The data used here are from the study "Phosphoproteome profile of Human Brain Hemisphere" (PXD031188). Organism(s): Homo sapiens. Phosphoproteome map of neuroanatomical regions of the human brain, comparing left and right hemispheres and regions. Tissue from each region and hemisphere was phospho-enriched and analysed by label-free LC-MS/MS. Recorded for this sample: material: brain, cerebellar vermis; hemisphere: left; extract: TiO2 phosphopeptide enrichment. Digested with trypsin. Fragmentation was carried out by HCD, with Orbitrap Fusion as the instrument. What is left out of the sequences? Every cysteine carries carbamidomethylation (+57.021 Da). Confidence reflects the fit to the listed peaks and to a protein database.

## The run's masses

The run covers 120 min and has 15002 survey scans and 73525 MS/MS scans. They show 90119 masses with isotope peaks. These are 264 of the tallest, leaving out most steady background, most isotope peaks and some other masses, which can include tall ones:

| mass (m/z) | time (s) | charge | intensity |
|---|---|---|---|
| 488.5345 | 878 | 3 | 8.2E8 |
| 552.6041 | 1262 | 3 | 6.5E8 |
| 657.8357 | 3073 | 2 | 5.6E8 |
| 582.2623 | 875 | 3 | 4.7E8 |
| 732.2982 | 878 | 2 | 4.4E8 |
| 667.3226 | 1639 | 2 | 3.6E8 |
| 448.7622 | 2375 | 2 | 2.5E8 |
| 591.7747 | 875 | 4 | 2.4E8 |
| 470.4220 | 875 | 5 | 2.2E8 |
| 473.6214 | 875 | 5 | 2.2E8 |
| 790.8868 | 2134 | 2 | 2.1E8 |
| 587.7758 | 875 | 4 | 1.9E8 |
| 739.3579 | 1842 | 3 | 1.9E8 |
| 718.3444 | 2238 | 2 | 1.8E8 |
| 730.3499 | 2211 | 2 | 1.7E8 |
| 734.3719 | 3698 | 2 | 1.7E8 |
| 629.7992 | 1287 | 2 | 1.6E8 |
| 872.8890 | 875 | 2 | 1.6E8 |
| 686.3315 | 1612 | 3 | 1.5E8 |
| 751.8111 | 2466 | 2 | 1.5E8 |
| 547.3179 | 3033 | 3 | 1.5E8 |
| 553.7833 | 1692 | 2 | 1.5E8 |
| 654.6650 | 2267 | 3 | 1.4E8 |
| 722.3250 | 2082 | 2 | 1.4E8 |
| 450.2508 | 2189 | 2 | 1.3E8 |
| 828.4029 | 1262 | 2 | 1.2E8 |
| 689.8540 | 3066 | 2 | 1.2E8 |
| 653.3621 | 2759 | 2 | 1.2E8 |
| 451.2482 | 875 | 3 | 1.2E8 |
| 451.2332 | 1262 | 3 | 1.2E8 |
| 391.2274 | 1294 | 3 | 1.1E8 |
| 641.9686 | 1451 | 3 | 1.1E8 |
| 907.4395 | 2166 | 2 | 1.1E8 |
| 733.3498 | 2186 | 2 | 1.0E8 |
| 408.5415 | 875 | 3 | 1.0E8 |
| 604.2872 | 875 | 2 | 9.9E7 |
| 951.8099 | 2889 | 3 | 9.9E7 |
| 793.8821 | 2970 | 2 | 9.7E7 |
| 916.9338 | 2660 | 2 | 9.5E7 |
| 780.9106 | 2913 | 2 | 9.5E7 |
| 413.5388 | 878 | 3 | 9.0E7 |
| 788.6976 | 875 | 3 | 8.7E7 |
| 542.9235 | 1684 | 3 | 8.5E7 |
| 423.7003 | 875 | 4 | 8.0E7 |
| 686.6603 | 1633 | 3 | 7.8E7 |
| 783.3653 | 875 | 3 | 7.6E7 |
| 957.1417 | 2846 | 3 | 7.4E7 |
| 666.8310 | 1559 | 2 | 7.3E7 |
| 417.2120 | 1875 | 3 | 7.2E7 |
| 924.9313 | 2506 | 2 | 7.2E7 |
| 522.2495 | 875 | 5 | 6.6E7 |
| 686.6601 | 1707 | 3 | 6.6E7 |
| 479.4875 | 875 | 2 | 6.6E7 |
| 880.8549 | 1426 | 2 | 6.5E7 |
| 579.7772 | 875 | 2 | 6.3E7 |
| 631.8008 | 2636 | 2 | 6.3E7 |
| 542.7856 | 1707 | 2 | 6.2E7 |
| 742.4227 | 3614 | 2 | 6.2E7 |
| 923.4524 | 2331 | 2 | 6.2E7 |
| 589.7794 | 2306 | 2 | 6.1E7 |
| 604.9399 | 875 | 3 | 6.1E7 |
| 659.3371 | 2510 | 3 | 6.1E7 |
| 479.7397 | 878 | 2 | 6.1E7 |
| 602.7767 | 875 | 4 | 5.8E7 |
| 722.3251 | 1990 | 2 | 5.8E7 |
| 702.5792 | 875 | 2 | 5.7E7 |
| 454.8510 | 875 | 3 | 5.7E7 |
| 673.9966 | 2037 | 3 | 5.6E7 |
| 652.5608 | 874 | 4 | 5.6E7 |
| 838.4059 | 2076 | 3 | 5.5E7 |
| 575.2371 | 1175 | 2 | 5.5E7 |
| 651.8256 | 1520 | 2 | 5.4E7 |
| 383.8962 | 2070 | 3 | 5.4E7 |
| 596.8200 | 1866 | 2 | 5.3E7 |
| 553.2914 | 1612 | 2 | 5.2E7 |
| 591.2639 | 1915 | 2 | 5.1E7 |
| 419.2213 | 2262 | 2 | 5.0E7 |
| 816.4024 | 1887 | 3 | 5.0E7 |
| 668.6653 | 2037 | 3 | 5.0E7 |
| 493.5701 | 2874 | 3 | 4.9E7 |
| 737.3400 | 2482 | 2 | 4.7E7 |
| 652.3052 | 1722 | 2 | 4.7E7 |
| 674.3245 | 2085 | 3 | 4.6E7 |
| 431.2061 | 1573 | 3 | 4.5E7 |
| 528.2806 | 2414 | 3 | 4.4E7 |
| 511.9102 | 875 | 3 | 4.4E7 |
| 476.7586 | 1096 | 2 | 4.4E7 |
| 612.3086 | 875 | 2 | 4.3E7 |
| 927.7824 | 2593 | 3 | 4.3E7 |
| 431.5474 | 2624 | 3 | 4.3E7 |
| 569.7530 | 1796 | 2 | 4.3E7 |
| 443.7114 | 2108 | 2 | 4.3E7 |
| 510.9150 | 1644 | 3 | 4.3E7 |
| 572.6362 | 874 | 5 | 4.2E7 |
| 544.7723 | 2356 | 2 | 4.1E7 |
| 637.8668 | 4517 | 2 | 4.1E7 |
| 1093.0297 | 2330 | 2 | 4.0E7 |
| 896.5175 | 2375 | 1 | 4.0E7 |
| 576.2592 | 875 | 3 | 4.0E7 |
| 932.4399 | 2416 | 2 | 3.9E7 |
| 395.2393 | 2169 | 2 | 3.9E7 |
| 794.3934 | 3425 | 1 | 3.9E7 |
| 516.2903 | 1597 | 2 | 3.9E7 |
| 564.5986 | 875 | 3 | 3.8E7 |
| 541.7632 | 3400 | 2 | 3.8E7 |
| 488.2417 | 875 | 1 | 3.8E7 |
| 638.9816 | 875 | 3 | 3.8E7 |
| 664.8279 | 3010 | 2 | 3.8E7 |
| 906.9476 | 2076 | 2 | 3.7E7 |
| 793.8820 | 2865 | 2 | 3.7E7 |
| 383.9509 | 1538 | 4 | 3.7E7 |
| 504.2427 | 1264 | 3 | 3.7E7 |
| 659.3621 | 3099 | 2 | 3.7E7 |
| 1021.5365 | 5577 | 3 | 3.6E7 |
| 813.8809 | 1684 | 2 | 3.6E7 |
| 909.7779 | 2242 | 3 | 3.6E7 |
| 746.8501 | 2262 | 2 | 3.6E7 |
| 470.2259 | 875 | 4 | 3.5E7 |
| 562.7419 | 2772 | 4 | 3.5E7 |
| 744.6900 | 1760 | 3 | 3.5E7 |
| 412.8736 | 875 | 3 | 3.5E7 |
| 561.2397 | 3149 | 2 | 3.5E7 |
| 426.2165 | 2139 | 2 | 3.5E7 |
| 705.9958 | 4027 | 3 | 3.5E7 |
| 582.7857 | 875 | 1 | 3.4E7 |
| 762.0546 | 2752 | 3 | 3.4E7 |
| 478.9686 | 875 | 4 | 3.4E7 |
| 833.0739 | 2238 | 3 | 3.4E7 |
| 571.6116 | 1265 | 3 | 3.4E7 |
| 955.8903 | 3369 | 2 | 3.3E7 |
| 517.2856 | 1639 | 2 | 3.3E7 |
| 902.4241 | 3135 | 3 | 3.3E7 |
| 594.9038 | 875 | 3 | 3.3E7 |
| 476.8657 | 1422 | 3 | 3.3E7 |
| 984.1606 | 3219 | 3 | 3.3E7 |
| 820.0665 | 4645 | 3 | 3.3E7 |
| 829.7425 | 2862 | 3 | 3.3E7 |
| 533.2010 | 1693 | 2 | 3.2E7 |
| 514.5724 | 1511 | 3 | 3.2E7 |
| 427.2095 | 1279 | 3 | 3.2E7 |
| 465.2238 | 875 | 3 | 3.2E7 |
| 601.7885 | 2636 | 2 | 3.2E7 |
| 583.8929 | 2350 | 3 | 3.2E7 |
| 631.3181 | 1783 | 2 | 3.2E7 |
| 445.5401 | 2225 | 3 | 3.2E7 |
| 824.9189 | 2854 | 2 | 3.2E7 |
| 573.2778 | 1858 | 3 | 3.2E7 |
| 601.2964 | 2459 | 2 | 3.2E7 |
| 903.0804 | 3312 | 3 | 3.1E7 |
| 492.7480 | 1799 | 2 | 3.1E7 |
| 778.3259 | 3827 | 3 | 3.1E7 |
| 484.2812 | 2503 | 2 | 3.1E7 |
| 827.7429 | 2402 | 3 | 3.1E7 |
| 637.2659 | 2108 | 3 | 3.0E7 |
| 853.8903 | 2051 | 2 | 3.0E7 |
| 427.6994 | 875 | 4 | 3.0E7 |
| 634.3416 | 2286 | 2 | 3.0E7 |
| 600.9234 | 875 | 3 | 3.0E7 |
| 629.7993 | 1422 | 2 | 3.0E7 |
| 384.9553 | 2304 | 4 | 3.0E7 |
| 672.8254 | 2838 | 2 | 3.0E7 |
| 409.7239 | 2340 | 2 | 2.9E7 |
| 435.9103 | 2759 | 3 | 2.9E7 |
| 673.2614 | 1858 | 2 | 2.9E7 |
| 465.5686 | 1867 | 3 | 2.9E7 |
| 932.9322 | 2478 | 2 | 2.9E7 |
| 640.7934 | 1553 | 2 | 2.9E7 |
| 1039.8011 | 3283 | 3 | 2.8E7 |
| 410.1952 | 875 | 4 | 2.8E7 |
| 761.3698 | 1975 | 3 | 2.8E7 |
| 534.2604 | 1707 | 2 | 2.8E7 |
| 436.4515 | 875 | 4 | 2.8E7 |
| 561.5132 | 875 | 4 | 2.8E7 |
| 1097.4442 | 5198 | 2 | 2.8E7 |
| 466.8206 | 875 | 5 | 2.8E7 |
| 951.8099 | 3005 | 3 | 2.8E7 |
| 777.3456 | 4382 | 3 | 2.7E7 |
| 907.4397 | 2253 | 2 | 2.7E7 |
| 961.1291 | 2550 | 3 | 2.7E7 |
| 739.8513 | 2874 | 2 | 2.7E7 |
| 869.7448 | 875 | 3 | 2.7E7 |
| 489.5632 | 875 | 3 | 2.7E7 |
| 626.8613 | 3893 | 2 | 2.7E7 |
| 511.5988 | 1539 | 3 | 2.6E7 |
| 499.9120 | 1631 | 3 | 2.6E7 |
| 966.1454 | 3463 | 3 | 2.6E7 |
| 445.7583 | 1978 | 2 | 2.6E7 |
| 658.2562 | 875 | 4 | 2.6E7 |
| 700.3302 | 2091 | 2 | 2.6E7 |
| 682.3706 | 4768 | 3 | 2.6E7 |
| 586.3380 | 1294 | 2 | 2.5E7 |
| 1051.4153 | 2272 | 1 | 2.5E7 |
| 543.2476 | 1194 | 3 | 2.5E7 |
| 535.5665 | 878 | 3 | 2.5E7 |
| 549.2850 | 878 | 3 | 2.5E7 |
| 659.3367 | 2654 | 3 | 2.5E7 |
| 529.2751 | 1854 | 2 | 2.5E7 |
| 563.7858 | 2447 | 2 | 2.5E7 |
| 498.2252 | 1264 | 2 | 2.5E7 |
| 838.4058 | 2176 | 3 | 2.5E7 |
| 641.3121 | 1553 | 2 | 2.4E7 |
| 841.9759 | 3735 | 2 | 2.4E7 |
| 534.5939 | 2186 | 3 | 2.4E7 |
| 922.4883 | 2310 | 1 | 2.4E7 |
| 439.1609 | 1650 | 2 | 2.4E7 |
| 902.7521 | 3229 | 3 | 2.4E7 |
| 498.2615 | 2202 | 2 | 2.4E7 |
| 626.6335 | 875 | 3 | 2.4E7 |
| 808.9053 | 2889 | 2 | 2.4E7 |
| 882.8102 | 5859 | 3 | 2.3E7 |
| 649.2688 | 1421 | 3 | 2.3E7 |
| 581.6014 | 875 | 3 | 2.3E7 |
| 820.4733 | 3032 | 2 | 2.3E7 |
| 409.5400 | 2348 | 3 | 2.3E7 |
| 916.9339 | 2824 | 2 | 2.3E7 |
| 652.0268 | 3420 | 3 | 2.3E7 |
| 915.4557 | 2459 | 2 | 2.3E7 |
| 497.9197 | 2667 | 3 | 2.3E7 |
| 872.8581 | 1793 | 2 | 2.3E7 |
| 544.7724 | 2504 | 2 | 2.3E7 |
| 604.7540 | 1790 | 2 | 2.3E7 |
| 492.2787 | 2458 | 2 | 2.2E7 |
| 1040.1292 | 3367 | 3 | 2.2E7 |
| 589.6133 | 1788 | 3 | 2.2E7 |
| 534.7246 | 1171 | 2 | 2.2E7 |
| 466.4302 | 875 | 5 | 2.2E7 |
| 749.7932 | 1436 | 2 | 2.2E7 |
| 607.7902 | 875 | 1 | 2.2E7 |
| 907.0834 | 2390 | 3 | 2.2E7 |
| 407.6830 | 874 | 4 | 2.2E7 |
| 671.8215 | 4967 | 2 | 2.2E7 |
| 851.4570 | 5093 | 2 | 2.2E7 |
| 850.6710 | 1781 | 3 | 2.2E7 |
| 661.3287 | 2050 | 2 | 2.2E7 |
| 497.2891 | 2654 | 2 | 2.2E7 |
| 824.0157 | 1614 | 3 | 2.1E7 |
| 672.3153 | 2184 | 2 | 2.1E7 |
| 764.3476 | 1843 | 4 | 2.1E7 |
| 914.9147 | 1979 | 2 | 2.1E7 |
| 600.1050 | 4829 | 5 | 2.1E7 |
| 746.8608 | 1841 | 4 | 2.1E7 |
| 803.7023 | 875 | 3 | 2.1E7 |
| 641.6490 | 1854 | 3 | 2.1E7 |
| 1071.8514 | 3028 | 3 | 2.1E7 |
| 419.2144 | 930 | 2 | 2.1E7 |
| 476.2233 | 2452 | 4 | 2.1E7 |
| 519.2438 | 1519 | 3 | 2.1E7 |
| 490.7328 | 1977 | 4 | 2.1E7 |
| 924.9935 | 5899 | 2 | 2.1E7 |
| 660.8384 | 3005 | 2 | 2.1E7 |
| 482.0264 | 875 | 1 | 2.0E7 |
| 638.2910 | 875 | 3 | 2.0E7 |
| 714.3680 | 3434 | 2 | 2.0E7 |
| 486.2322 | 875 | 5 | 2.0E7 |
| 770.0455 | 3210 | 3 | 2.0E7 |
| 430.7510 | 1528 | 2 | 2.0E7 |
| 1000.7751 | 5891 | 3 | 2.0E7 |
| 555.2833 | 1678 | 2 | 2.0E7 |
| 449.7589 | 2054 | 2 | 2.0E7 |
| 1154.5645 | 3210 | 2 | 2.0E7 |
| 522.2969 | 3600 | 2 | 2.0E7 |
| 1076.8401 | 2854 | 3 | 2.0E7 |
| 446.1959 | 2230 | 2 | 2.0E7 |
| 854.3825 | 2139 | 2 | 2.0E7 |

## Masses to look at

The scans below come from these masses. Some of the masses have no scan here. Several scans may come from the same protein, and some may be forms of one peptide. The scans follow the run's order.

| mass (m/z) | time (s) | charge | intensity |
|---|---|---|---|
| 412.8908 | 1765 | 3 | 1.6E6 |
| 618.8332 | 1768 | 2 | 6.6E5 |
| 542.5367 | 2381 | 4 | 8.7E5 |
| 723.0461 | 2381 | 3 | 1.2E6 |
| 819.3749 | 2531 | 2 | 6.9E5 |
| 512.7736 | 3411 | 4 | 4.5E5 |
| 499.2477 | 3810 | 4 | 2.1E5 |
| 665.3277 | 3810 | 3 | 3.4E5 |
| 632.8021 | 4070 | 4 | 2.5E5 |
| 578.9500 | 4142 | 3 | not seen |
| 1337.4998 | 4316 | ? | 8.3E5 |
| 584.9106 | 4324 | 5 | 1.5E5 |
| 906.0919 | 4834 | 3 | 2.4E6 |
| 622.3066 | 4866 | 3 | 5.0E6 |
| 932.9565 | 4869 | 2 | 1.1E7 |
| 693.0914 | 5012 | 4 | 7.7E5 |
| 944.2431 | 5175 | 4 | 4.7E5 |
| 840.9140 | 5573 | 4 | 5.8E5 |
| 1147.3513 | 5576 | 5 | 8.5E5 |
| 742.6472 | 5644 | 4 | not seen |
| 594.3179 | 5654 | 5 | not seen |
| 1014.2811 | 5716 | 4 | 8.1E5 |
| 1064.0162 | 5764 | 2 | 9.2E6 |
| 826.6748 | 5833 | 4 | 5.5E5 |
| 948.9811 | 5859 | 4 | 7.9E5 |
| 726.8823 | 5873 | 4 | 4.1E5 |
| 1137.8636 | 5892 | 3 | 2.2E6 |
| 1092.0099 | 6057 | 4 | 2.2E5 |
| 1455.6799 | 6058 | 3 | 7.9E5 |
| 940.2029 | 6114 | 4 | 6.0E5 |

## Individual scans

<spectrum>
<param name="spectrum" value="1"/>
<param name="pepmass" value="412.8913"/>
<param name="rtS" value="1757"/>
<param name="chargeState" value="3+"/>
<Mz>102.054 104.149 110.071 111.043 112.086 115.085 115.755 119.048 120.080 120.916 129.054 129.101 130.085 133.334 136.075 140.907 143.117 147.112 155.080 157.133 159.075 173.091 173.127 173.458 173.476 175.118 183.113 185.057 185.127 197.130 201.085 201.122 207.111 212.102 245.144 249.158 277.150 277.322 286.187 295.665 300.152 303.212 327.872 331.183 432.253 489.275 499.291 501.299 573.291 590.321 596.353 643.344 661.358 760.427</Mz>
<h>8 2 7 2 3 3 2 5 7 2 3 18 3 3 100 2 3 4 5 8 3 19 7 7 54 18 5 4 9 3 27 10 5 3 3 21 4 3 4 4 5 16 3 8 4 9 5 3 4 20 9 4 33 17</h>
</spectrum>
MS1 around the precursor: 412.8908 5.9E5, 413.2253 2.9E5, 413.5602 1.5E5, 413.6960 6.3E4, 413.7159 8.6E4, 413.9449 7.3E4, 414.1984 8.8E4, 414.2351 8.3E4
Fragment ions: y_1 +R 175.118; y_2 +K 303.212; y_3 +E 432.253; y_4 +G 489.275; y_4++ 245.144; y_5 +T 590.321; y_5++ 295.665; y_6 +A 661.358; y_6++ 331.183; y_7 +V 760.427; b_2 +YL 277.150; y_2-NH3 286.187; y_5-NH3 573.291; y_6-H2O 643.344; a_2 249.158; int AT-H2O 155.080; int LA-CO 157.133; int TG 159.075; int AT 173.091; int LA 185.127; int AE 201.085; int AEV 300.152; Imm-E 102.054; Imm-R-NH3 112.086; Imm-Y 136.075
Ranking:
* YLAEVATGEKR | 0.99
From: 14-3-3 protein gamma (YWHAG, P61981)

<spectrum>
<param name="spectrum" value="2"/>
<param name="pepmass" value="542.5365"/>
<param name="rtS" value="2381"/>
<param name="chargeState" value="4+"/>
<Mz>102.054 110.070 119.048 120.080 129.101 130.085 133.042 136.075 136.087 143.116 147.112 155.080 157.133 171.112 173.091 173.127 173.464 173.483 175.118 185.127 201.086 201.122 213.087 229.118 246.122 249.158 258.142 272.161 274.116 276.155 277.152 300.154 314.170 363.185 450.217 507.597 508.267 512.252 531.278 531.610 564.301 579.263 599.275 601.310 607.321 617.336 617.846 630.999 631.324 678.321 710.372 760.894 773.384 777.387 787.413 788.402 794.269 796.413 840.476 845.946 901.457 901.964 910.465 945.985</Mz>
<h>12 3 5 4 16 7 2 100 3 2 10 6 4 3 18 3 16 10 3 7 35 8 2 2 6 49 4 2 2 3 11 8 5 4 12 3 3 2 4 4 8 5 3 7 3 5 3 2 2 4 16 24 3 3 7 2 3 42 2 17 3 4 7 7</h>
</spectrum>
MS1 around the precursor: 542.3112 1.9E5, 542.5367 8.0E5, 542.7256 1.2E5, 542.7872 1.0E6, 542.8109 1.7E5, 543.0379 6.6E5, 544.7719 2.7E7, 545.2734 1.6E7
Against scan 1, the neutral mass is about 930.46 Da heavier. Recurring here: scan 1's b_2. Moved by the same mass, divided by the ion's charge: that scan's y_4++ to 710.372 (y_13++ here), y_5++ to 760.894 (y_14++ here), y_6++ to 796.413 (y_15++ here).
Fragment ions: y_1 +K 147.112; y_2 +E 276.155; y_3 +S 363.185; y_4 +S 450.217; y_5 +E 579.263; y_6 +V 678.321; y_7 +V 777.387; y_11++ 617.336; y_13++ +GE 710.372; y_14++ +T 760.894; y_14+++ 507.597; y_15++ +A 796.413; y_15+++ 531.278; y_16++ +V 845.946; y_16+++ 564.301; y_17++ +E 910.465; y_17+++ 607.321; y_18++ +A 945.985; y_18+++ 630.999; b_2 +YL 277.152; b_18+++ 631.324; y_1-H2O 129.101; y_1-NH3 130.085; y_2-H2O 258.142; y_3-H2O++ 173.091; y_15-H2O++ 787.413; y_17-H2O++ 901.457; y_17-NH3++ 901.964; b_11-NH3++ 601.310; a_2 249.158; int VA-CO 143.116; int LA-CO 157.133; int VA 171.112; int TV-CO 173.127; int LA 185.127; int AE 201.086; int TV 201.122; int EV 229.118; int AEV 300.154; int LAE 314.170; Imm-E 102.054; Imm-Y 136.075; y_15+++ isotope 531.610
Ranking:
* YLAEVATGEKRATVVESSEK | 0.99
From: 14-3-3 protein gamma (YWHAG, P61981)

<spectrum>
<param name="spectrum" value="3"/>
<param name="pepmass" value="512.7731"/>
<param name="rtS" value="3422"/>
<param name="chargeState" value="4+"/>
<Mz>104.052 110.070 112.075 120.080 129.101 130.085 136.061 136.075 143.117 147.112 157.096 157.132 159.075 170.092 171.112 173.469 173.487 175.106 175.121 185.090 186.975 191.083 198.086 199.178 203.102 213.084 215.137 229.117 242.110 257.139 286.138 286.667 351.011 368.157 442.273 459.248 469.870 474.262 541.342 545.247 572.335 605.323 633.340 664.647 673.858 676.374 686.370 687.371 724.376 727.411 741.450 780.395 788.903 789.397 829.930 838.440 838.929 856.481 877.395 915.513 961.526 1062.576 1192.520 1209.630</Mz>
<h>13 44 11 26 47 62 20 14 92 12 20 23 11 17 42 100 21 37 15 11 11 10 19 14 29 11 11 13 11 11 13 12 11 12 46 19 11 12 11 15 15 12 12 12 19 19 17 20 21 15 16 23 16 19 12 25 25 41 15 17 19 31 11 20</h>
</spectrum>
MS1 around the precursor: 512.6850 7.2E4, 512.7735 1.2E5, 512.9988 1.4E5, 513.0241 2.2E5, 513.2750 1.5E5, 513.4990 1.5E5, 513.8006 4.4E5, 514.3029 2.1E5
Fragment ions: y_1 +R 175.121; y_3 +HF 459.248; y_4 +L 572.335; y_4++ 286.667; y_5 +N 686.370; y_7 +FK 961.526; y_8 +T 1062.576; y_9 +F 1209.630; y_9++ 605.323; y_10++ +H 673.858; y_11++ +T 724.376; y_12++ +E 788.903; y_13++ +V 838.440; b_2 +TT 203.102; y_12-NH3++ 780.395; y_13-NH3++ 829.930; b_2-H2O 185.090; b_3-H2O 242.110; a_2 175.106; int ETH 368.157; Imm-H 110.070; Imm-F 120.080
Ranking:
* TTGIVETHFTFKNLHFR | 0.99
From: Guanine nucleotide-binding protein G(o) subunit alpha (GNAO1, P09471)

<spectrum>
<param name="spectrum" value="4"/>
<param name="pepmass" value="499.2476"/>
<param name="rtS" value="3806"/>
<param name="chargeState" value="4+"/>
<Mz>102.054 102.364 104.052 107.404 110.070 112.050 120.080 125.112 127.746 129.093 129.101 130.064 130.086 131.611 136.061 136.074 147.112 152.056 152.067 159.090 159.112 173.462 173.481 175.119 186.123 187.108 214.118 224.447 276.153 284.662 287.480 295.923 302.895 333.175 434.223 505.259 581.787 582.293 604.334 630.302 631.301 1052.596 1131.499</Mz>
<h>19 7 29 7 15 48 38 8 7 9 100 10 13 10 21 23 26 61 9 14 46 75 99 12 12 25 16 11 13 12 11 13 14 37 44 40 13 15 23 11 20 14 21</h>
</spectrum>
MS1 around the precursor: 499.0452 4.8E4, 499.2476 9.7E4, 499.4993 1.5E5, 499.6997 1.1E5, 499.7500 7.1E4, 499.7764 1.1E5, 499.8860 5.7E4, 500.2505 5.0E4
Fragment ions: y_1 +K 147.112; y_2 +E 276.153; y_3 +G 333.175; y_4 +T 434.223; y_5 +A 505.259; b_10++ 631.301; y_1-H2O 129.101; y_1-NH3 130.086; Imm-E 102.054; Imm-M 104.052; Imm-Y 136.074
Ranking:
* MKGDYYRYLAEVATGEK | 0.90
From: 14-3-3 protein gamma (YWHAG, P61981)

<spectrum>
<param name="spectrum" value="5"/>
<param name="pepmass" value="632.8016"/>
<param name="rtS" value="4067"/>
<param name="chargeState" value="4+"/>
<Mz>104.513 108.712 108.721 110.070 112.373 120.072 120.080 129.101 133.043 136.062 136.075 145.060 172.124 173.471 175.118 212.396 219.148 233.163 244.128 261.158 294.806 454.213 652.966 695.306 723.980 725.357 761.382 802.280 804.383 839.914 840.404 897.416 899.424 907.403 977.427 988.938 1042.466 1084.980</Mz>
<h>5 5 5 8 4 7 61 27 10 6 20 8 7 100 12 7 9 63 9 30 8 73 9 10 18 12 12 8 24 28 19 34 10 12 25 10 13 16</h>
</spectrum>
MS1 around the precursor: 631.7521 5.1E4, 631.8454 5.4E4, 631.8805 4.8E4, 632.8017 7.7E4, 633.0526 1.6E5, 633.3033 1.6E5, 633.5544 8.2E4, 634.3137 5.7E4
Fragment ions: y_1 +R 175.118; y_7 907.403; y_7++ 454.213; y_11++ 725.357; y_13++ +SA 804.383; y_14++ +A 839.914; y_15++ +D 897.416; y_16++ +C 977.427; y_19++ +SGA 1084.980; b_2 +LF 261.158; a_2 233.163; int SG 145.060; int VSG 244.128; Imm-F 120.080; Imm-C(cam) 133.043
Ranking:
* LFVSGACDASAKLWDVREGMCR | 0.90
From: Guanine nucleotide-binding protein G(I)/G(S)/G(T) subunit beta-1 (GNB1, P62873)

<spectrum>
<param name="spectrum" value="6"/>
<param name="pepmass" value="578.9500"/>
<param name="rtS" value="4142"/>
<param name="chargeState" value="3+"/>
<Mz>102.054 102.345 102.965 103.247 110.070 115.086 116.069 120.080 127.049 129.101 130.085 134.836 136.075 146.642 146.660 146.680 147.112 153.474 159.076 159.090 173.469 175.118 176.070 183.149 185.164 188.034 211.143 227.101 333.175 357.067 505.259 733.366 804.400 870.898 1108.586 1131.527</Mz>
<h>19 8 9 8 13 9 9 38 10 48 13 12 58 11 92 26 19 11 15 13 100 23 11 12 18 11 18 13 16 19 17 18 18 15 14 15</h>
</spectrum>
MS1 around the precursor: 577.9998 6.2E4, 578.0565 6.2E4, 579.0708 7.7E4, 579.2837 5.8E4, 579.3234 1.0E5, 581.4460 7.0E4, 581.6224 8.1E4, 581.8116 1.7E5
Compared with scan 4, the neutral mass is about 259.13 Da lighter. Shared peaks include scan 4's y_1, y_3 and y_5.
Fragment ions: y_1 +K 147.112; y_3 +GE 333.175; y_5 +AT 505.259; y_7 +EV 733.366; y_8 +A 804.400; y_1-H2O 129.101; y_1-NH3 130.085; Imm-E 102.054; Imm-Y 136.075
Ranking:
* GDYYRYLAEVATGEK | 0.90
From: 14-3-3 protein gamma (YWHAG, P61981)

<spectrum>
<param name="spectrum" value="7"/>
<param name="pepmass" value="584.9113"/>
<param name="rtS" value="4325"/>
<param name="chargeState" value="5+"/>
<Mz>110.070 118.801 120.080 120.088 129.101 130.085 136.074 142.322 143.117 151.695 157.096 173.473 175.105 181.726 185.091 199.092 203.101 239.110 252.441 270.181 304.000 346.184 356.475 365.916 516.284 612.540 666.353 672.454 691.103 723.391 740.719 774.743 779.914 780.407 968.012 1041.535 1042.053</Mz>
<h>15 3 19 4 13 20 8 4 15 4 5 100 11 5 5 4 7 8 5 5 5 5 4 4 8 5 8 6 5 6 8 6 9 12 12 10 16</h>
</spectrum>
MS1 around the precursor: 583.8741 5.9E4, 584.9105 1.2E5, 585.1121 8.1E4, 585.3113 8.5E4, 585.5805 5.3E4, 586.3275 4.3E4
Fragment ions: y_5 516.284; y_11++ 666.353; y_13++ +NL 779.914; y_16++ +TFK 968.012; y_17++ +F 1041.535; b_2 +TT 203.101; b_2-H2O 185.091; a_2 175.105; int GIV 270.181; Imm-H 110.070; Imm-F 120.080
Ranking:
* TTGIVETHFTFKNLHFRLFDVGGQR | 0.90
From: Guanine nucleotide-binding protein G(o) subunit alpha (GNAO1, P09471)

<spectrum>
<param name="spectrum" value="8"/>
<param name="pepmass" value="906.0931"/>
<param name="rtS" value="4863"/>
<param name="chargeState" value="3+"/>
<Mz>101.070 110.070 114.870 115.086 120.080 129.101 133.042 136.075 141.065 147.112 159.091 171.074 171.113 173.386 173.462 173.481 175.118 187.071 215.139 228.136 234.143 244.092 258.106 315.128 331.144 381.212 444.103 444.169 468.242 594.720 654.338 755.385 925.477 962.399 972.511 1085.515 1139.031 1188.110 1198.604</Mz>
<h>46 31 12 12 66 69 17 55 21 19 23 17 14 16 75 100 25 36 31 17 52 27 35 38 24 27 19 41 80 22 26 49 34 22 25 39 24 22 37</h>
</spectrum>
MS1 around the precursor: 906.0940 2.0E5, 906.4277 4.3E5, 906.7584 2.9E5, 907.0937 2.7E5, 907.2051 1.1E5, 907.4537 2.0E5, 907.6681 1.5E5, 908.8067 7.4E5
Fragment ions: y_1 +K 147.112; y_2 +S 234.143; y_3 +F 381.212; y_4 +S 468.242; y_6 +SV 654.338; y_7 +T 755.385; y_9 +GI 925.477; y_10 +C 1085.515; y_11 +I 1198.604; b_2 +AD 187.071; b_3 +Q 315.128; b_4 +E 444.169; y_1-H2O 129.101; int GI 171.113; int IT 215.139; int DQ 244.092; int QE 258.106; int ICG 331.144; Imm-Q 101.070; Imm-H 110.070; Imm-F 120.080; Imm-C(cam) 133.042; Imm-Y 136.075
Ranking:
* ADQELMTYSHDNIICGITSVSFSK | 0.90
From: Guanine nucleotide-binding protein G(I)/G(S)/G(T) subunit beta-1 (GNB1, P62873)

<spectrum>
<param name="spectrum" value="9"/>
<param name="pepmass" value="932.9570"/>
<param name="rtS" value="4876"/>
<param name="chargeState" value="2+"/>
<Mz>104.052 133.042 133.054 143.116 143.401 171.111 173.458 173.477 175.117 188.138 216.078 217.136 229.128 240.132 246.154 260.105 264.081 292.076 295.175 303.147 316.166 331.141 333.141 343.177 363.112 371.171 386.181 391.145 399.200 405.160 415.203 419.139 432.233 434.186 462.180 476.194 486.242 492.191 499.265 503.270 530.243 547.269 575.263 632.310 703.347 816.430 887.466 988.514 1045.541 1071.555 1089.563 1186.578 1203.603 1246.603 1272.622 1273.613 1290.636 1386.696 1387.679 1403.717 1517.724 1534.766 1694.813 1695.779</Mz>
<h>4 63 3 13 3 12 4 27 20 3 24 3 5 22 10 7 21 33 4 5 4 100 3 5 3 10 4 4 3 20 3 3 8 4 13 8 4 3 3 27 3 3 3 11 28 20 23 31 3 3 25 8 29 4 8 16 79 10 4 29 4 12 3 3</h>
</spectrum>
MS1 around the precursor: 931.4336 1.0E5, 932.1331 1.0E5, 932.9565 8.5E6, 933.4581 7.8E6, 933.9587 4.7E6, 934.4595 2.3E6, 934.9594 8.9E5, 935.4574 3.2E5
Fragment ions: y_1 +R 175.117; y_2 +A 246.154; y_3 +W 432.233; y_4 +A 503.270; y_5 +E 632.310; y_6 +A 703.347; y_7 +I 816.430; y_8 +A 887.466; y_9 +T 988.514; y_10 +T 1089.563; y_11 +N 1203.603; y_12 +S 1290.636; y_13 +L 1403.717; y_14 +M 1534.766; b_2 +AV 171.111; b_3 +C 331.141; b_4 +M 462.180; b_5 +L 575.263; y_2-NH3 229.128; y_3-NH3 415.203; y_4-NH3 486.242; y_10-H2O 1071.555; y_11-NH3 1186.578; y_12-H2O 1272.622; y_12-NH3 1273.613; y_13-NH3 1386.696; y_14-NH3 1517.724; a_2 143.116; a_3 303.147; a_4 434.186; a_5 547.269; int VC 260.105; int CM-CO 264.081; int CM 292.076; int VCM 391.145; int CML 405.160; int CMLS 492.191; Imm-M 104.052; Imm-C(cam) 133.042
Ranking:
* AVCMLSNTTAIAEAWAR | 0.99
From: Tubulin alpha-1B chain (TUBA1B, P68363) (or a close relative)

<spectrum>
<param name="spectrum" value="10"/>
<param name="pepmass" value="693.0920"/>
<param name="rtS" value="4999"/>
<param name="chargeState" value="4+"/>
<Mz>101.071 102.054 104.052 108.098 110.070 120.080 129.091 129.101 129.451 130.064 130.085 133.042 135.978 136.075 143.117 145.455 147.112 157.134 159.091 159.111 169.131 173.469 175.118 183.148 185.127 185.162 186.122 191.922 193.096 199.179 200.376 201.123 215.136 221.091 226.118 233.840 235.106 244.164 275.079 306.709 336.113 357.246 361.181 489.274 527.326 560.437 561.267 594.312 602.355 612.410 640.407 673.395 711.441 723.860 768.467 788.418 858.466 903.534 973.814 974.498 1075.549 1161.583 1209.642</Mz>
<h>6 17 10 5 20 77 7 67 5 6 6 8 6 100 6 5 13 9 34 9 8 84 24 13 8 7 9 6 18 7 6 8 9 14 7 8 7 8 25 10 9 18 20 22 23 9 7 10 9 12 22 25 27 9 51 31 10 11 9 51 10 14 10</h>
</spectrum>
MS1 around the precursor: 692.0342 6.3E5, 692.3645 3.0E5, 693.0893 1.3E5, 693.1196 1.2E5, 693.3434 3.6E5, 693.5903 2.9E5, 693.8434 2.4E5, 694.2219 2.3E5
Fragment ions: y_1 +R 175.118; y_3 +AD 361.181; y_4 +K 489.274; y_5 +L 602.355; y_6 +A 673.395; y_7 +D 788.418; y_8 +W 974.498; y_10++ +NV 594.312; b_5 527.326; b_6 +L 640.407; b_7 +A 711.441; b_8 +G 768.467; b_11 +YDD 1161.583; int LA-CO 157.134; int LA 185.127; int GY-CO 193.096; int GY 221.091; int NC 275.079; int GYD 336.113; Imm-F 120.080; Imm-C(cam) 133.042; Imm-Y 136.075; Imm-W 159.091
Ranking:
* SGRLLLAGYDDFNCNVWDALKADR | 0.99
From: Guanine nucleotide-binding protein G(I)/G(S)/G(T) subunit beta-1 (GNB1, P62873)

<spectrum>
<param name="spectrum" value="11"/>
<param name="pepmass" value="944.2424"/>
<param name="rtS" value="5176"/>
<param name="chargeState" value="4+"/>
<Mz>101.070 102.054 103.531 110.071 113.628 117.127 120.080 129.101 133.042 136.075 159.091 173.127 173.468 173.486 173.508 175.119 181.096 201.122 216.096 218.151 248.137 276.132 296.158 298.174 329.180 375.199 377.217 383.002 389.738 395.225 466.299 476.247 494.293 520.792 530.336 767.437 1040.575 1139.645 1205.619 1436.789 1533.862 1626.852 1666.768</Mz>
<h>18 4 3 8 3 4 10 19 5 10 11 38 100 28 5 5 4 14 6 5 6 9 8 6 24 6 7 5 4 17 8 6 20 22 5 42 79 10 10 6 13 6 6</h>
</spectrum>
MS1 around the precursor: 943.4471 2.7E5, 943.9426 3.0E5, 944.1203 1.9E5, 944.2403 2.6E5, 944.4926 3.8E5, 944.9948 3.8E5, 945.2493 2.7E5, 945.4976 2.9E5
Fragment ions: y_1 +R 175.119; y_4 +KVQ 530.336; y_10 1040.575; y_10++ 520.792; y_11 +V 1139.645; y_15 1533.862; y_15++ 767.437; b_2 +SI 201.122; b_3 +Q 329.180; b_4 +F 476.247; a_2 173.127; int QF-CO 248.137; int QF 276.132; int PPT 296.158; int PTV 298.174; int QFV 375.199; int PPTV 395.225; int PPTVV 494.293; Imm-Q 101.070; Imm-F 120.080; Imm-C(cam) 133.042; Imm-Y 136.075; Imm-W 159.091
Ranking:
* SIQFVDWCPTGFKVGINYQPPTVVPGGDLAKVQR | 0.60
From: Tubulin alpha-1B chain (TUBA1B, P68363) (or a close relative), if the peptide is right

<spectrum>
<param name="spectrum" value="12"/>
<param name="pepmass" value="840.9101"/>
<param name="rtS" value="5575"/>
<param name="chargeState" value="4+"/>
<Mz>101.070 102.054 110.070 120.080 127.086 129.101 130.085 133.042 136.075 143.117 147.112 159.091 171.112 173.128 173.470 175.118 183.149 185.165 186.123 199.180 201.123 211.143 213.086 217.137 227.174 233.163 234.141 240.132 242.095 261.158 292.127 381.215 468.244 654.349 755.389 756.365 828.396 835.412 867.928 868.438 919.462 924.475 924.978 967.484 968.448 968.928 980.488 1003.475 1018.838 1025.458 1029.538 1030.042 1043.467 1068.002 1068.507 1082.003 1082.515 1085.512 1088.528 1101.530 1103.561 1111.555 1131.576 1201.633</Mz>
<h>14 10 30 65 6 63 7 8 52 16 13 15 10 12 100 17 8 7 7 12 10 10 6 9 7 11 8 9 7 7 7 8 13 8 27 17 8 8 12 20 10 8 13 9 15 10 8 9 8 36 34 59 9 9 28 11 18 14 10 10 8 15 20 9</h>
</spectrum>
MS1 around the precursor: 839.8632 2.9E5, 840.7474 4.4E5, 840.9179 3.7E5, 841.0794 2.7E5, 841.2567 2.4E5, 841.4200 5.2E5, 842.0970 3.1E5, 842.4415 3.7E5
Against scan 8, the neutral mass is about 644.35 Da heavier. Recurring here: that scan's y_1, y_2, y_3, y_4, y_6, y_7 and y_10. Moved by the same mass: scan 8's b_4 to 1088.528 (b_9 here).
Fragment ions: y_1 +K 147.112; y_2 +S 234.141; y_3 +F 381.215; y_4 +S 468.244; y_6 +SV 654.349; y_7 +T 755.389; y_10 +CGI 1085.512; b_2 +LF 261.158; b_9 1088.528; b_10 +L 1201.633; b_16++ 968.448; b_17++ +N 1025.458; b_18++ +I 1082.003; y_1-H2O 129.101; y_1-NH3 130.085; y_10-NH3 1068.507; a_2 233.163; Imm-Q 101.070; Imm-E 102.054; Imm-H 110.070; Imm-F 120.080; Imm-C(cam) 133.042; Imm-Y 136.075
Ranking:
* LFDLRADQELMTYSHDNIICGITSVSFSK | 0.90
From: Guanine nucleotide-binding protein G(I)/G(S)/G(T) subunit beta-1 (GNB1, P62873)

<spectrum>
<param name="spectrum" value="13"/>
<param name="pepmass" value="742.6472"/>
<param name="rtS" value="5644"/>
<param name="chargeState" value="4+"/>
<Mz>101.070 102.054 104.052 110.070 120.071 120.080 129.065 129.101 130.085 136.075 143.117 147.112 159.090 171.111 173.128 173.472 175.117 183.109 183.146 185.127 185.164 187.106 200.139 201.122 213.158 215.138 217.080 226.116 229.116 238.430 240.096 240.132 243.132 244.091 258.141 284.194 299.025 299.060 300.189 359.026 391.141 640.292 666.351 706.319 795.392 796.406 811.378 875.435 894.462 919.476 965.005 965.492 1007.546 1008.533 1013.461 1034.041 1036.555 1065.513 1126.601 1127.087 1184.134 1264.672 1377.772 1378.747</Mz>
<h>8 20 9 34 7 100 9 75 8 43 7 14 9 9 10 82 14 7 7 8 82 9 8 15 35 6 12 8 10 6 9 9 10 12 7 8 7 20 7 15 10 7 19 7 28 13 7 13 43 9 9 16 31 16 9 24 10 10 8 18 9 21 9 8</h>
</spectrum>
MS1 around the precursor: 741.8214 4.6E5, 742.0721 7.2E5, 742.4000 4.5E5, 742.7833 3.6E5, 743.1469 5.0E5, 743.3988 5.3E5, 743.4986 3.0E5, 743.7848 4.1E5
Fragment ions: y_1 +R 175.117; y_5 666.351; y_6 +E 795.392; y_7 +V 894.462; y_8 +I 1007.546; y_10 +EK 1264.672; y_11 +L 1377.772; y_15++ 965.005; b_2 +VL 213.158; b_3 +S 300.189; a_2 185.164; int SSSE 391.141; Imm-Q 101.070; Imm-E 102.054; Imm-H 110.070; Imm-Y 136.075; Imm-W 159.090
Ranking:
* VLSSSEISVHWEHVLEKIVESYQIR | 0.90
From: Contactin-1 (CNTN1, Q12860)

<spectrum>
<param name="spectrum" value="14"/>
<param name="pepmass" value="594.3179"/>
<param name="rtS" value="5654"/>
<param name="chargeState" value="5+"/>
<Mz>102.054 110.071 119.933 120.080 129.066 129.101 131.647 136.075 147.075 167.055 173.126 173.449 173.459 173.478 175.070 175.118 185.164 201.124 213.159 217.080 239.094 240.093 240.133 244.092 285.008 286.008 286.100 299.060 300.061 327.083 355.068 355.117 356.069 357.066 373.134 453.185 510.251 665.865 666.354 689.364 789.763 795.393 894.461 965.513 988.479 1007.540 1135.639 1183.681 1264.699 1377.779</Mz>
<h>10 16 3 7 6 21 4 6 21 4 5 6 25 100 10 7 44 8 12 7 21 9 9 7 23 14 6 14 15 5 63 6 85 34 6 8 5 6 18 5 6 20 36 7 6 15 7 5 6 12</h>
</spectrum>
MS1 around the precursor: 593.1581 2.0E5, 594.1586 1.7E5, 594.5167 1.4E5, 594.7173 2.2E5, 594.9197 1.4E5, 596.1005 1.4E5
Same neutral mass as scan 13, in a different charge state and at about the same time. The peaks in common include scan 13's b_2, y_1, y_5, y_6, y_7, y_8, y_10 and y_11.
Fragment ions: y_1 +R 175.118; y_5 666.354; y_6 +E 795.393; y_7 +V 894.461; y_8 +I 1007.540; y_9 +K 1135.639; y_10 +E 1264.699; y_11 +L 1377.779; y_16+++ 689.364; b_2 +VL 213.159; a_2 185.164; int HWE 453.185; Imm-E 102.054; Imm-H 110.071; Imm-Y 136.075
Ranking:
* VLSSSEISVHWEHVLEKIVESYQIR | 0.90
From: Contactin-1 (CNTN1, Q12860)

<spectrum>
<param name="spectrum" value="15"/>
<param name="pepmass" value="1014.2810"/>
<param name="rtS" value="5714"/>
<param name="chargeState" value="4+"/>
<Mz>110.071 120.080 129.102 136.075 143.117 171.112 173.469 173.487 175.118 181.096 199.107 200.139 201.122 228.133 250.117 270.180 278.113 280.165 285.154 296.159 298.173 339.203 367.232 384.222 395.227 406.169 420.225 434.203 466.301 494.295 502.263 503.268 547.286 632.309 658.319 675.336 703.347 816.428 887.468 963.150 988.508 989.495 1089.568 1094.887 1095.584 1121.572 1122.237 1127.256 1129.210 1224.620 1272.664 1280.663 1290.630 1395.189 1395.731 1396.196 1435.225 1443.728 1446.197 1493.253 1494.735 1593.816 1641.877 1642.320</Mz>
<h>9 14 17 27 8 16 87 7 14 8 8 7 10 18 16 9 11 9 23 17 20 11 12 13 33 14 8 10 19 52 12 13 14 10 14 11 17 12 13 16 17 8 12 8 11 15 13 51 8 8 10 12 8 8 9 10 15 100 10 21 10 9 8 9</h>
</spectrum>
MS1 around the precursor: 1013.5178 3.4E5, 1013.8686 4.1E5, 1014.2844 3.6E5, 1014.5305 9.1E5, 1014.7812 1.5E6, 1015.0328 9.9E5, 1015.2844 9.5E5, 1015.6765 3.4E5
Compared with scan 9, this peptide measures about 2189.20 Da heavier. Recurring here: that scan's y_4, y_5, y_6, y_7, y_8, y_9, y_10 and y_12.
Fragment ions: y_1 +R 175.118; y_4 +AWA 503.268; y_5 +E 632.309; y_6 +A 703.347; y_7 +I 816.428; y_8 +A 887.468; y_9 +T 988.508; y_10 +T 1089.568; y_12 +SN 1290.630; y_23++ 1280.663; y_26++ +GGD 1395.189; y_27++ +P 1443.728; y_28++ +V 1493.253; y_31++ +PTV 1641.877; y_31+++ 1094.887; y_32+++ +P 1127.256; b_3 +VGI 270.180; b_4 +N 384.222; b_5 +Y 547.286; b_6 +Q 675.336; b_15 1494.735; b_21++ 1095.584; y_27-NH3++ 1435.225; b_6-NH3 658.319; a_2 129.102; int GI-CO 143.117; int GI 171.112; int PT-H2O 181.096; int PT 199.107; int AK 200.139; int TV 201.122; int IN 228.133; int NY-CO 250.117; int NY 278.113; int PTV-H2O 280.165; int GIN 285.154; int PPT 296.159; int PTV 298.173; int PPTV 395.227; int NYQ 406.169; int PPTVV 494.295; Imm-Y 136.075
Ranking:
* VGINYQPPTVVPGGDLAKVQRAVCMLSNTTAIAEAWAR | 0.99
From: Tubulin alpha-1B chain (TUBA1B, P68363) (or a close relative)

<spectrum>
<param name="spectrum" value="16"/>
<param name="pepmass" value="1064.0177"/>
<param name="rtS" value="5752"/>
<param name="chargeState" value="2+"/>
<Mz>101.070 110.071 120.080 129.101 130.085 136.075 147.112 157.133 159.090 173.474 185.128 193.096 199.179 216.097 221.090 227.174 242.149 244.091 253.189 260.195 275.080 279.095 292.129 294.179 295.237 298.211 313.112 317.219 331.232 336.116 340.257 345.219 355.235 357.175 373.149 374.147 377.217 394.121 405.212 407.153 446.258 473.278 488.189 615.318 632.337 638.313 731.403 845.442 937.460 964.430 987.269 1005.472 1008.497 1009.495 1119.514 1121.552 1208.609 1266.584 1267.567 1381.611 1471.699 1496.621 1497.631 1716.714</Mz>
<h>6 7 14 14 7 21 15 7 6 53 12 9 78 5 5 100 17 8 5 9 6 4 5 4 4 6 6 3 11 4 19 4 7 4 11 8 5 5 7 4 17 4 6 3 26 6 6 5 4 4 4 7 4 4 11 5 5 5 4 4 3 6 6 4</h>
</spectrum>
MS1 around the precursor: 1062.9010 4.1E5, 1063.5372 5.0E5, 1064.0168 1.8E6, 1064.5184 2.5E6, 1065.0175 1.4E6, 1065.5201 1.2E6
Fragment ions: y_1 +K 147.112; y_2 +L 260.195; y_3 +A 331.232; y_4 +D 446.258; y_5 +W 632.337; y_6 +V 731.403; y_7 +N 845.442; y_8 +C 1005.472; y_9 +N 1119.514; y_10 +F 1266.584; y_11 +D 1381.611; y_14 +GYD 1716.714; b_2 +LL 227.174; b_3 +L 340.257; b_9 1008.497; y_1-H2O 129.101; y_1-NH3 130.085; a_2 199.179; int LA-CO 157.133; int LA 185.128; int GY-CO 193.096; int GY 221.090; int LAG 242.149; int NC 275.080; int YD 279.095; int AGY 292.129; int LLA 298.211; int GYD 336.116; int LLAG 355.235; int WDA 373.149; int CNV 374.147; int YDD 394.121; int LAGY 405.212; int AGYD 407.153; int NCNV 488.189; Imm-F 120.080; Imm-Y 136.075; Imm-W 159.090; b_9 isotope 1009.495
Ranking:
* LLLAGYDDFNCNVWDALK | 0.99
From: Guanine nucleotide-binding protein G(I)/G(S)/G(T) subunit beta-1 (GNB1, P62873)

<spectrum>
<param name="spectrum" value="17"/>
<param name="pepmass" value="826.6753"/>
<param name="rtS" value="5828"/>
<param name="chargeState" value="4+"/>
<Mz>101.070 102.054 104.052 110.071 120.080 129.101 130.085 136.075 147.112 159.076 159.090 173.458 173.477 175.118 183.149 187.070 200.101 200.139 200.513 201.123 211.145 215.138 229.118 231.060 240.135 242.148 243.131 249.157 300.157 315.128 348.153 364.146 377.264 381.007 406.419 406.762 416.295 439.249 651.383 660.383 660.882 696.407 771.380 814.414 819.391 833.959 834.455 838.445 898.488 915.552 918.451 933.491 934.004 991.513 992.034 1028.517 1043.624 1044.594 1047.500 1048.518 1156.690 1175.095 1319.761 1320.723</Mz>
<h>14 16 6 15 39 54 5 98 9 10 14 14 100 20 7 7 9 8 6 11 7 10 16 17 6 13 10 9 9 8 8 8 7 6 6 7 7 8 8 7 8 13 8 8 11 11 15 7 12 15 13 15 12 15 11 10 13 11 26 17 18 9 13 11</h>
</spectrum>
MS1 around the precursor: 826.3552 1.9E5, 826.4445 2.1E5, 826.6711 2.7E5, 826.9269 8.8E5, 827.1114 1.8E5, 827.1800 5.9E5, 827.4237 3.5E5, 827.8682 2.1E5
Fragment ions: y_1 +R 175.118; y_3 +IK 416.295; y_7 915.552; y_8 +Q 1043.624; y_9 +L 1156.690; y_10 +Y 1319.761; y_10++ 660.383; y_13++ +FEA 833.959; b_2 +DD 231.060; b_7 819.391; b_8 +V 918.451; b_9 +E 1047.500; y_3-NH3++ 200.139; y_10-H2O++ 651.383; int DAQ 315.128; int FEA 348.153; int EAY 364.146; Imm-Q 101.070; Imm-E 102.054; Imm-F 120.080; Imm-Y 136.075; y_10++ isotope 660.882; y_13++ isotope 834.455
Ranking:
* DDSYKPIVEYIDAQFEAYLQEELKIKR | 0.90
From: Septin-11 (SEPTIN11, Q9NVA2)

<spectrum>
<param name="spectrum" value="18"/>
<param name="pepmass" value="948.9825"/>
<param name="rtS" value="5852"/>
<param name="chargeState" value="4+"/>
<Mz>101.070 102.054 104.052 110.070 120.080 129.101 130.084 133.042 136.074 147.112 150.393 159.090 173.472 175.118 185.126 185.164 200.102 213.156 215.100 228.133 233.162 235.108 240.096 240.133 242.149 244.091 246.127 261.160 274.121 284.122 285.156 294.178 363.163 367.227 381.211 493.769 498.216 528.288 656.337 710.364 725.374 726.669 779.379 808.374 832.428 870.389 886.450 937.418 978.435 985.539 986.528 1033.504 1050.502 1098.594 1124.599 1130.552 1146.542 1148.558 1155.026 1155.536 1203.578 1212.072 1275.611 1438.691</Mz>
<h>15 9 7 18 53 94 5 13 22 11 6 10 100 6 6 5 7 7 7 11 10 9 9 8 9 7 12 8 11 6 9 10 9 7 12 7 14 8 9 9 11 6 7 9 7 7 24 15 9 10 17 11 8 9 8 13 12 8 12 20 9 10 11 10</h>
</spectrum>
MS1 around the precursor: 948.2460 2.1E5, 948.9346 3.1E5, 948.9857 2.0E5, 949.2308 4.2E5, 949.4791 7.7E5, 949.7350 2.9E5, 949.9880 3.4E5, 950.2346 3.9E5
Fragment ions: y_1 +K 147.112; y_2 +F 294.178; y_3 +S 381.211; y_4 +F 528.288; y_5 +Q 656.337; y_8 +FTE 1033.504; y_10 +EI 1275.611; y_11 +Y 1438.691; y_20++ 1155.026; b_2 +FL 261.160; b_8 886.450; b_9 +V 985.539; y_1-H2O 129.101; y_1-NH3 130.084; y_12-H2O++ 779.379; y_20-NH3++ 1146.542; a_2 233.162; int AGV 228.133; int LGA 242.149; int GVQ 285.156; int QAY 363.163; int PPSSE 498.216; Imm-Q 101.070; Imm-E 102.054; Imm-H 110.070; Imm-F 120.080; Imm-C(cam) 133.042; Imm-Y 136.074; y_20++ isotope 1155.536
Ranking:
* FLKPPSSEVLCILGAGVQAYSHYEIFTEQFSFK | 0.90
From: Ketimine reductase mu-crystallin (CRYM, Q14894)

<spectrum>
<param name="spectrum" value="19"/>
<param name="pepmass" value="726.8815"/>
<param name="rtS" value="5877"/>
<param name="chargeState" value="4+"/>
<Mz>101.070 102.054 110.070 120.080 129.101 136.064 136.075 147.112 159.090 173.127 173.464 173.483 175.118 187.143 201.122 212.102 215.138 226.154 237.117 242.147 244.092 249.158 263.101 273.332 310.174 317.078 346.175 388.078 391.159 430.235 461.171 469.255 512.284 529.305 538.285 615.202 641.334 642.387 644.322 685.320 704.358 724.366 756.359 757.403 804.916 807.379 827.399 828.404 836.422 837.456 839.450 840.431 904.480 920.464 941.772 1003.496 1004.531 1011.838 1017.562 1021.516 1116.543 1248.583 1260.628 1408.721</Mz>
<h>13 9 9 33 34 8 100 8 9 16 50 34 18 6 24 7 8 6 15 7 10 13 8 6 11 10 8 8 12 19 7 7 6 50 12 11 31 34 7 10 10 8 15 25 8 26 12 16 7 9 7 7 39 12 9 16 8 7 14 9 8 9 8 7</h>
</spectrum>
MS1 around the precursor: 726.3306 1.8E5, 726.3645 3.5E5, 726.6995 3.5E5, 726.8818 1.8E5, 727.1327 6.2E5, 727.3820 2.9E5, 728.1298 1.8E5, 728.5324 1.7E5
Fragment ions: y_1 +R 175.118; y_4 +PKE 529.305; y_5 +I 642.387; y_6 +D 757.403; y_7 +F 904.480; y_8 +L 1017.562; y_11++ +FDQ 704.358; b_6 644.322; b_7 +Y 807.379; b_8 +I 920.464; b_9 +T 1021.516; y_4-NH3 512.284; y_23-NH3++ 1408.721; b_9-H2O 1003.496; int FDQ 391.159; Imm-Q 101.070; Imm-E 102.054; Imm-F 120.080; Imm-Y 136.075
Ranking:
* ASEKLDYITYLSIFDQLFDIPKER | 0.90
From: Splicing factor 3A subunit 3 (SF3A3, Q12874)
Looks chimeric with: AGYTDKVVIGMDVAASEFFR [z=3] - y_3 469.255; y_5 685.320; y_6 756.359; y_7 827.399; b_10 1004.531

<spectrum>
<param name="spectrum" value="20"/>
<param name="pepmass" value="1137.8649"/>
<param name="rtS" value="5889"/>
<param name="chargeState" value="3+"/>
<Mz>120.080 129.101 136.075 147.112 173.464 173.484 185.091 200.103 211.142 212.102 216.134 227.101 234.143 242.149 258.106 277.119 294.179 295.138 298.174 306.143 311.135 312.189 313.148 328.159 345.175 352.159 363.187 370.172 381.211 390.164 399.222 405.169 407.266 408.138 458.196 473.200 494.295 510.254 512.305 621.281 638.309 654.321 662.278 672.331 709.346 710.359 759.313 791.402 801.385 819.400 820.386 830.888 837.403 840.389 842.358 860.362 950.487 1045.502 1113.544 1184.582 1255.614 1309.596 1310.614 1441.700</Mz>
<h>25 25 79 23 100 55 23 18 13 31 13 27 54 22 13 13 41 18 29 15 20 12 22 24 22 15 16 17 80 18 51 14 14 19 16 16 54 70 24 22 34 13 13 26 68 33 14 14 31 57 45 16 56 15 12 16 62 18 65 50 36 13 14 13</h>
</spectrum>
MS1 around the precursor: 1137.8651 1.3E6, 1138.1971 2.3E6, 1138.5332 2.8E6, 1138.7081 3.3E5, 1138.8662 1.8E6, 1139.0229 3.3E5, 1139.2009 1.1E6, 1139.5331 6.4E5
Fragment ions: y_1 +K 147.112; y_2 +S 234.143; y_3 +E 363.187; y_4 +F 510.254; y_5 +Q 638.309; y_6 +A 709.346; y_7 +Q 837.403; y_8 +I 950.487; y_9 +Y 1113.544; y_10 +A 1184.582; y_11 +A 1255.614; y_13 +DA 1441.700; b_2 +SP 185.091; b_3 +L 298.174; b_4 +T 399.222; b_5 +I 512.305; b_6 +C 672.331; b_7 +F 819.400; b_9 +PE 1045.502; b_11 +YT 1309.596; y_1-H2O 129.101; y_2-H2O 216.134; y_3-H2O 345.175; y_5-NH3 621.281; y_7-NH3 820.386; b_4-H2O 381.211; b_5-H2O 494.295; b_6-H2O 654.321; b_7-H2O 801.385; a_7 791.402; int QA 200.103; int PL 211.142; int PN 212.102; int PE 227.101; int IQ 242.149; int DAA 258.106; int PLT-H2O 294.179; int PNT-H2O 295.138; int AAY 306.143; int PLT 312.189; int PNT 313.148; int QAQ 328.159; int TGPN 370.172; int PEY 390.164; int YED 408.138; Imm-F 120.080; Imm-Y 136.075
Ranking:
* SPLTICFPEYTGPNTYEDAAAYIQAQFESK | 0.99
From: Guanine nucleotide-binding protein G(o) subunit alpha (GNAO1, P09471)

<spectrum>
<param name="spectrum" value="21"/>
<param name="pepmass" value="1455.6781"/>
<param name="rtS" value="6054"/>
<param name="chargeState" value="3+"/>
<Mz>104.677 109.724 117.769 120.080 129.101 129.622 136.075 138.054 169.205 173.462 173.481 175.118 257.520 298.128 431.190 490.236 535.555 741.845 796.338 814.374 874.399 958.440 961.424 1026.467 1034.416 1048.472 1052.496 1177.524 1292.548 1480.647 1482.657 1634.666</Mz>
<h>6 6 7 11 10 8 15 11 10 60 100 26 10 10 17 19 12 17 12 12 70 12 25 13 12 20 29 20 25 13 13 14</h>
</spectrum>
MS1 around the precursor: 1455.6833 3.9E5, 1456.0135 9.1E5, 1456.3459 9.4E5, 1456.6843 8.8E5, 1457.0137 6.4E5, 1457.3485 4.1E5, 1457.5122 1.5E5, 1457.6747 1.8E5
Fragment ions: y_1 +R 175.118; y_3 +WE 490.236; y_7 874.399; y_8 +S 961.424; y_9 +S 1048.472; y_10 +E 1177.524; y_11 +D 1292.548; y_14 +NDI 1634.666; b_7 796.338; b_9 +KQ 1052.496; b_13 1482.657; b_13++ 741.845; int PFAD 431.190; Imm-F 120.080; Imm-Y 136.075
Ranking:
* VADEAFYKQPFADVIGYVAAEEAFVNDIDESSPGTEWER | 0.90
From: Isoform 3 of Clathrin light chain A (CLTA, P09496-3)

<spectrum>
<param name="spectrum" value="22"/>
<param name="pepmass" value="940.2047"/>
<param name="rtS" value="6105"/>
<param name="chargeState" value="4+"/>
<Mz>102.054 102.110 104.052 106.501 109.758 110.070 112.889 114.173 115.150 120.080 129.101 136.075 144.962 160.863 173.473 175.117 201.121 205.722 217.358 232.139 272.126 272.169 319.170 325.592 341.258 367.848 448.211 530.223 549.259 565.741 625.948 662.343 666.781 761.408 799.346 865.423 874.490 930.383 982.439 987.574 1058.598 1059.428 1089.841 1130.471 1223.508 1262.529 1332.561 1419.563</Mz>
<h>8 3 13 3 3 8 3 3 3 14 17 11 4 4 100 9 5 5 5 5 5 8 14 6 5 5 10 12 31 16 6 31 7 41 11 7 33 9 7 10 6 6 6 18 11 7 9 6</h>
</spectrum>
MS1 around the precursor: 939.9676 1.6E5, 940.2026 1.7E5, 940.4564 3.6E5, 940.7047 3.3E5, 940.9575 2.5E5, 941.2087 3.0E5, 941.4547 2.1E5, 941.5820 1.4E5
Fragment ions: y_1 +R 175.117; y_2 +G 232.139; y_3 +S 319.170; y_4 +E 448.211; y_5 +T 549.259; y_6 +L 662.343; y_7 +V 761.408; y_8 +I 874.490; y_9 +L 987.574; y_10 +A 1058.598; b_8 799.346; b_9 +M 930.383; b_10 +E 1059.428; b_10++ 530.223; b_11 +A 1130.471; b_11++ 565.741; b_13 +MA 1332.561; b_13++ 666.781; Imm-E 102.054; Imm-M 104.052; Imm-H 110.070; Imm-Y 136.075
Ranking:
* ASSHSTDLMEAMAMGSVEASYKCLAAALIVLTESGR | 0.90
From: Isoform M1 of Pyruvate kinase PKM (PKM, P14618-2)

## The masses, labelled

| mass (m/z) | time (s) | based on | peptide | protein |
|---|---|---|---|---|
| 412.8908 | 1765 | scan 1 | YLAEVATGEKR | YWHAG |
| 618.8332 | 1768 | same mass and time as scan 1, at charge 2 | YLAEVATGEKR | YWHAG |
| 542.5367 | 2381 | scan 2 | YLAEVATGEKRATVVESSEK | YWHAG |
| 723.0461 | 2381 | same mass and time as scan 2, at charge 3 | YLAEVATGEKRATVVESSEK | YWHAG |
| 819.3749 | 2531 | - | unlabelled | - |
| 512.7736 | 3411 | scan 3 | TTGIVETHFTFKNLHFR | GNAO1 |
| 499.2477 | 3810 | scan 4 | MKGDYYRYLAEVATGEK | YWHAG |
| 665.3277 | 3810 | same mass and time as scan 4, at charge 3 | MKGDYYRYLAEVATGEK | YWHAG |
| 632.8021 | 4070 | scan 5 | LFVSGACDASAKLWDVREGMCR | GNB1 |
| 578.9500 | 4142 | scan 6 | GDYYRYLAEVATGEK | YWHAG |
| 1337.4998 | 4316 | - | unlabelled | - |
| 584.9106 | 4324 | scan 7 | TTGIVETHFTFKNLHFRLFDVGGQR | GNAO1 |
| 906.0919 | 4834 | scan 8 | ADQELMTYSHDNIICGITSVSFSK | GNB1 |
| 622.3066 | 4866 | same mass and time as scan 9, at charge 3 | AVCMLSNTTAIAEAWAR | TUBA1B (or a close relative) |
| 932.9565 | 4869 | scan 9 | AVCMLSNTTAIAEAWAR | TUBA1B (or a close relative) |
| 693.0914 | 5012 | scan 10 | SGRLLLAGYDDFNCNVWDALKADR | GNB1 |
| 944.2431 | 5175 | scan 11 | SIQFVDWCPTGFKVGINYQPPTVVPGGDLAKVQR (uncertain) | TUBA1B (or a close relative), if the peptide is right |
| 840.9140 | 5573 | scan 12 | LFDLRADQELMTYSHDNIICGITSVSFSK | GNB1 |
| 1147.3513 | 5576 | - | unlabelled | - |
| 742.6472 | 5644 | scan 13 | VLSSSEISVHWEHVLEKIVESYQIR | CNTN1 |
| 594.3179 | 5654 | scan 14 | VLSSSEISVHWEHVLEKIVESYQIR | CNTN1 |
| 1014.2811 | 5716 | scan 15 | VGINYQPPTVVPGGDLAKVQRAVCMLSNTTAIAEAWAR | TUBA1B (or a close relative) |
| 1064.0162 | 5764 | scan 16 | LLLAGYDDFNCNVWDALK | GNB1 |
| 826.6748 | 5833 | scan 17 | DDSYKPIVEYIDAQFEAYLQEELKIKR | SEPTIN11 |
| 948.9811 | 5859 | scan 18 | FLKPPSSEVLCILGAGVQAYSHYEIFTEQFSFK | CRYM |
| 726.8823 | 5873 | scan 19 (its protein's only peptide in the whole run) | ASEKLDYITYLSIFDQLFDIPKER | SF3A3 (rests on one peptide) |
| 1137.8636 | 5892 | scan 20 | SPLTICFPEYTGPNTYEDAAAYIQAQFESK | GNAO1 |
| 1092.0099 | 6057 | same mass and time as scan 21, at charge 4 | VADEAFYKQPFADVIGYVAAEEAFVNDIDESSPGTEWER | CLTA |
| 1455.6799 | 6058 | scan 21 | VADEAFYKQPFADVIGYVAAEEAFVNDIDESSPGTEWER | CLTA |
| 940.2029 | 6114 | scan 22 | ASSHSTDLMEAMAMGSVEASYKCLAAALIVLTESGR | PKM |

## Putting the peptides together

- Scans 1, 2, 4 and 6: 4 peptides of 14-3-3 protein gamma (YWHAG, P61981). These scans cover residues 126-152 of its 247 residues.
- Scans 3, 7 and 20: 3 peptides of Guanine nucleotide-binding protein G(o) subunit alpha (GNAO1, P09471). These scans cover residues 182-206 and 282-311 of its 354 residues.
- Scans 5, 8, 10, 12 and 16: 5 peptides of Guanine nucleotide-binding protein G(I)/G(S)/G(T) subunit beta-1 (GNB1, P62873). These scans cover residues 198-219 and 252-304 of its 340 residues.
- Scans 9 and 15: 2 peptides of Tubulin alpha-1B chain (TUBA1B, P68363). These scans cover residues 353-390 of its 451 residues. Each could also come from a close relative. Scan 11 may belong here too.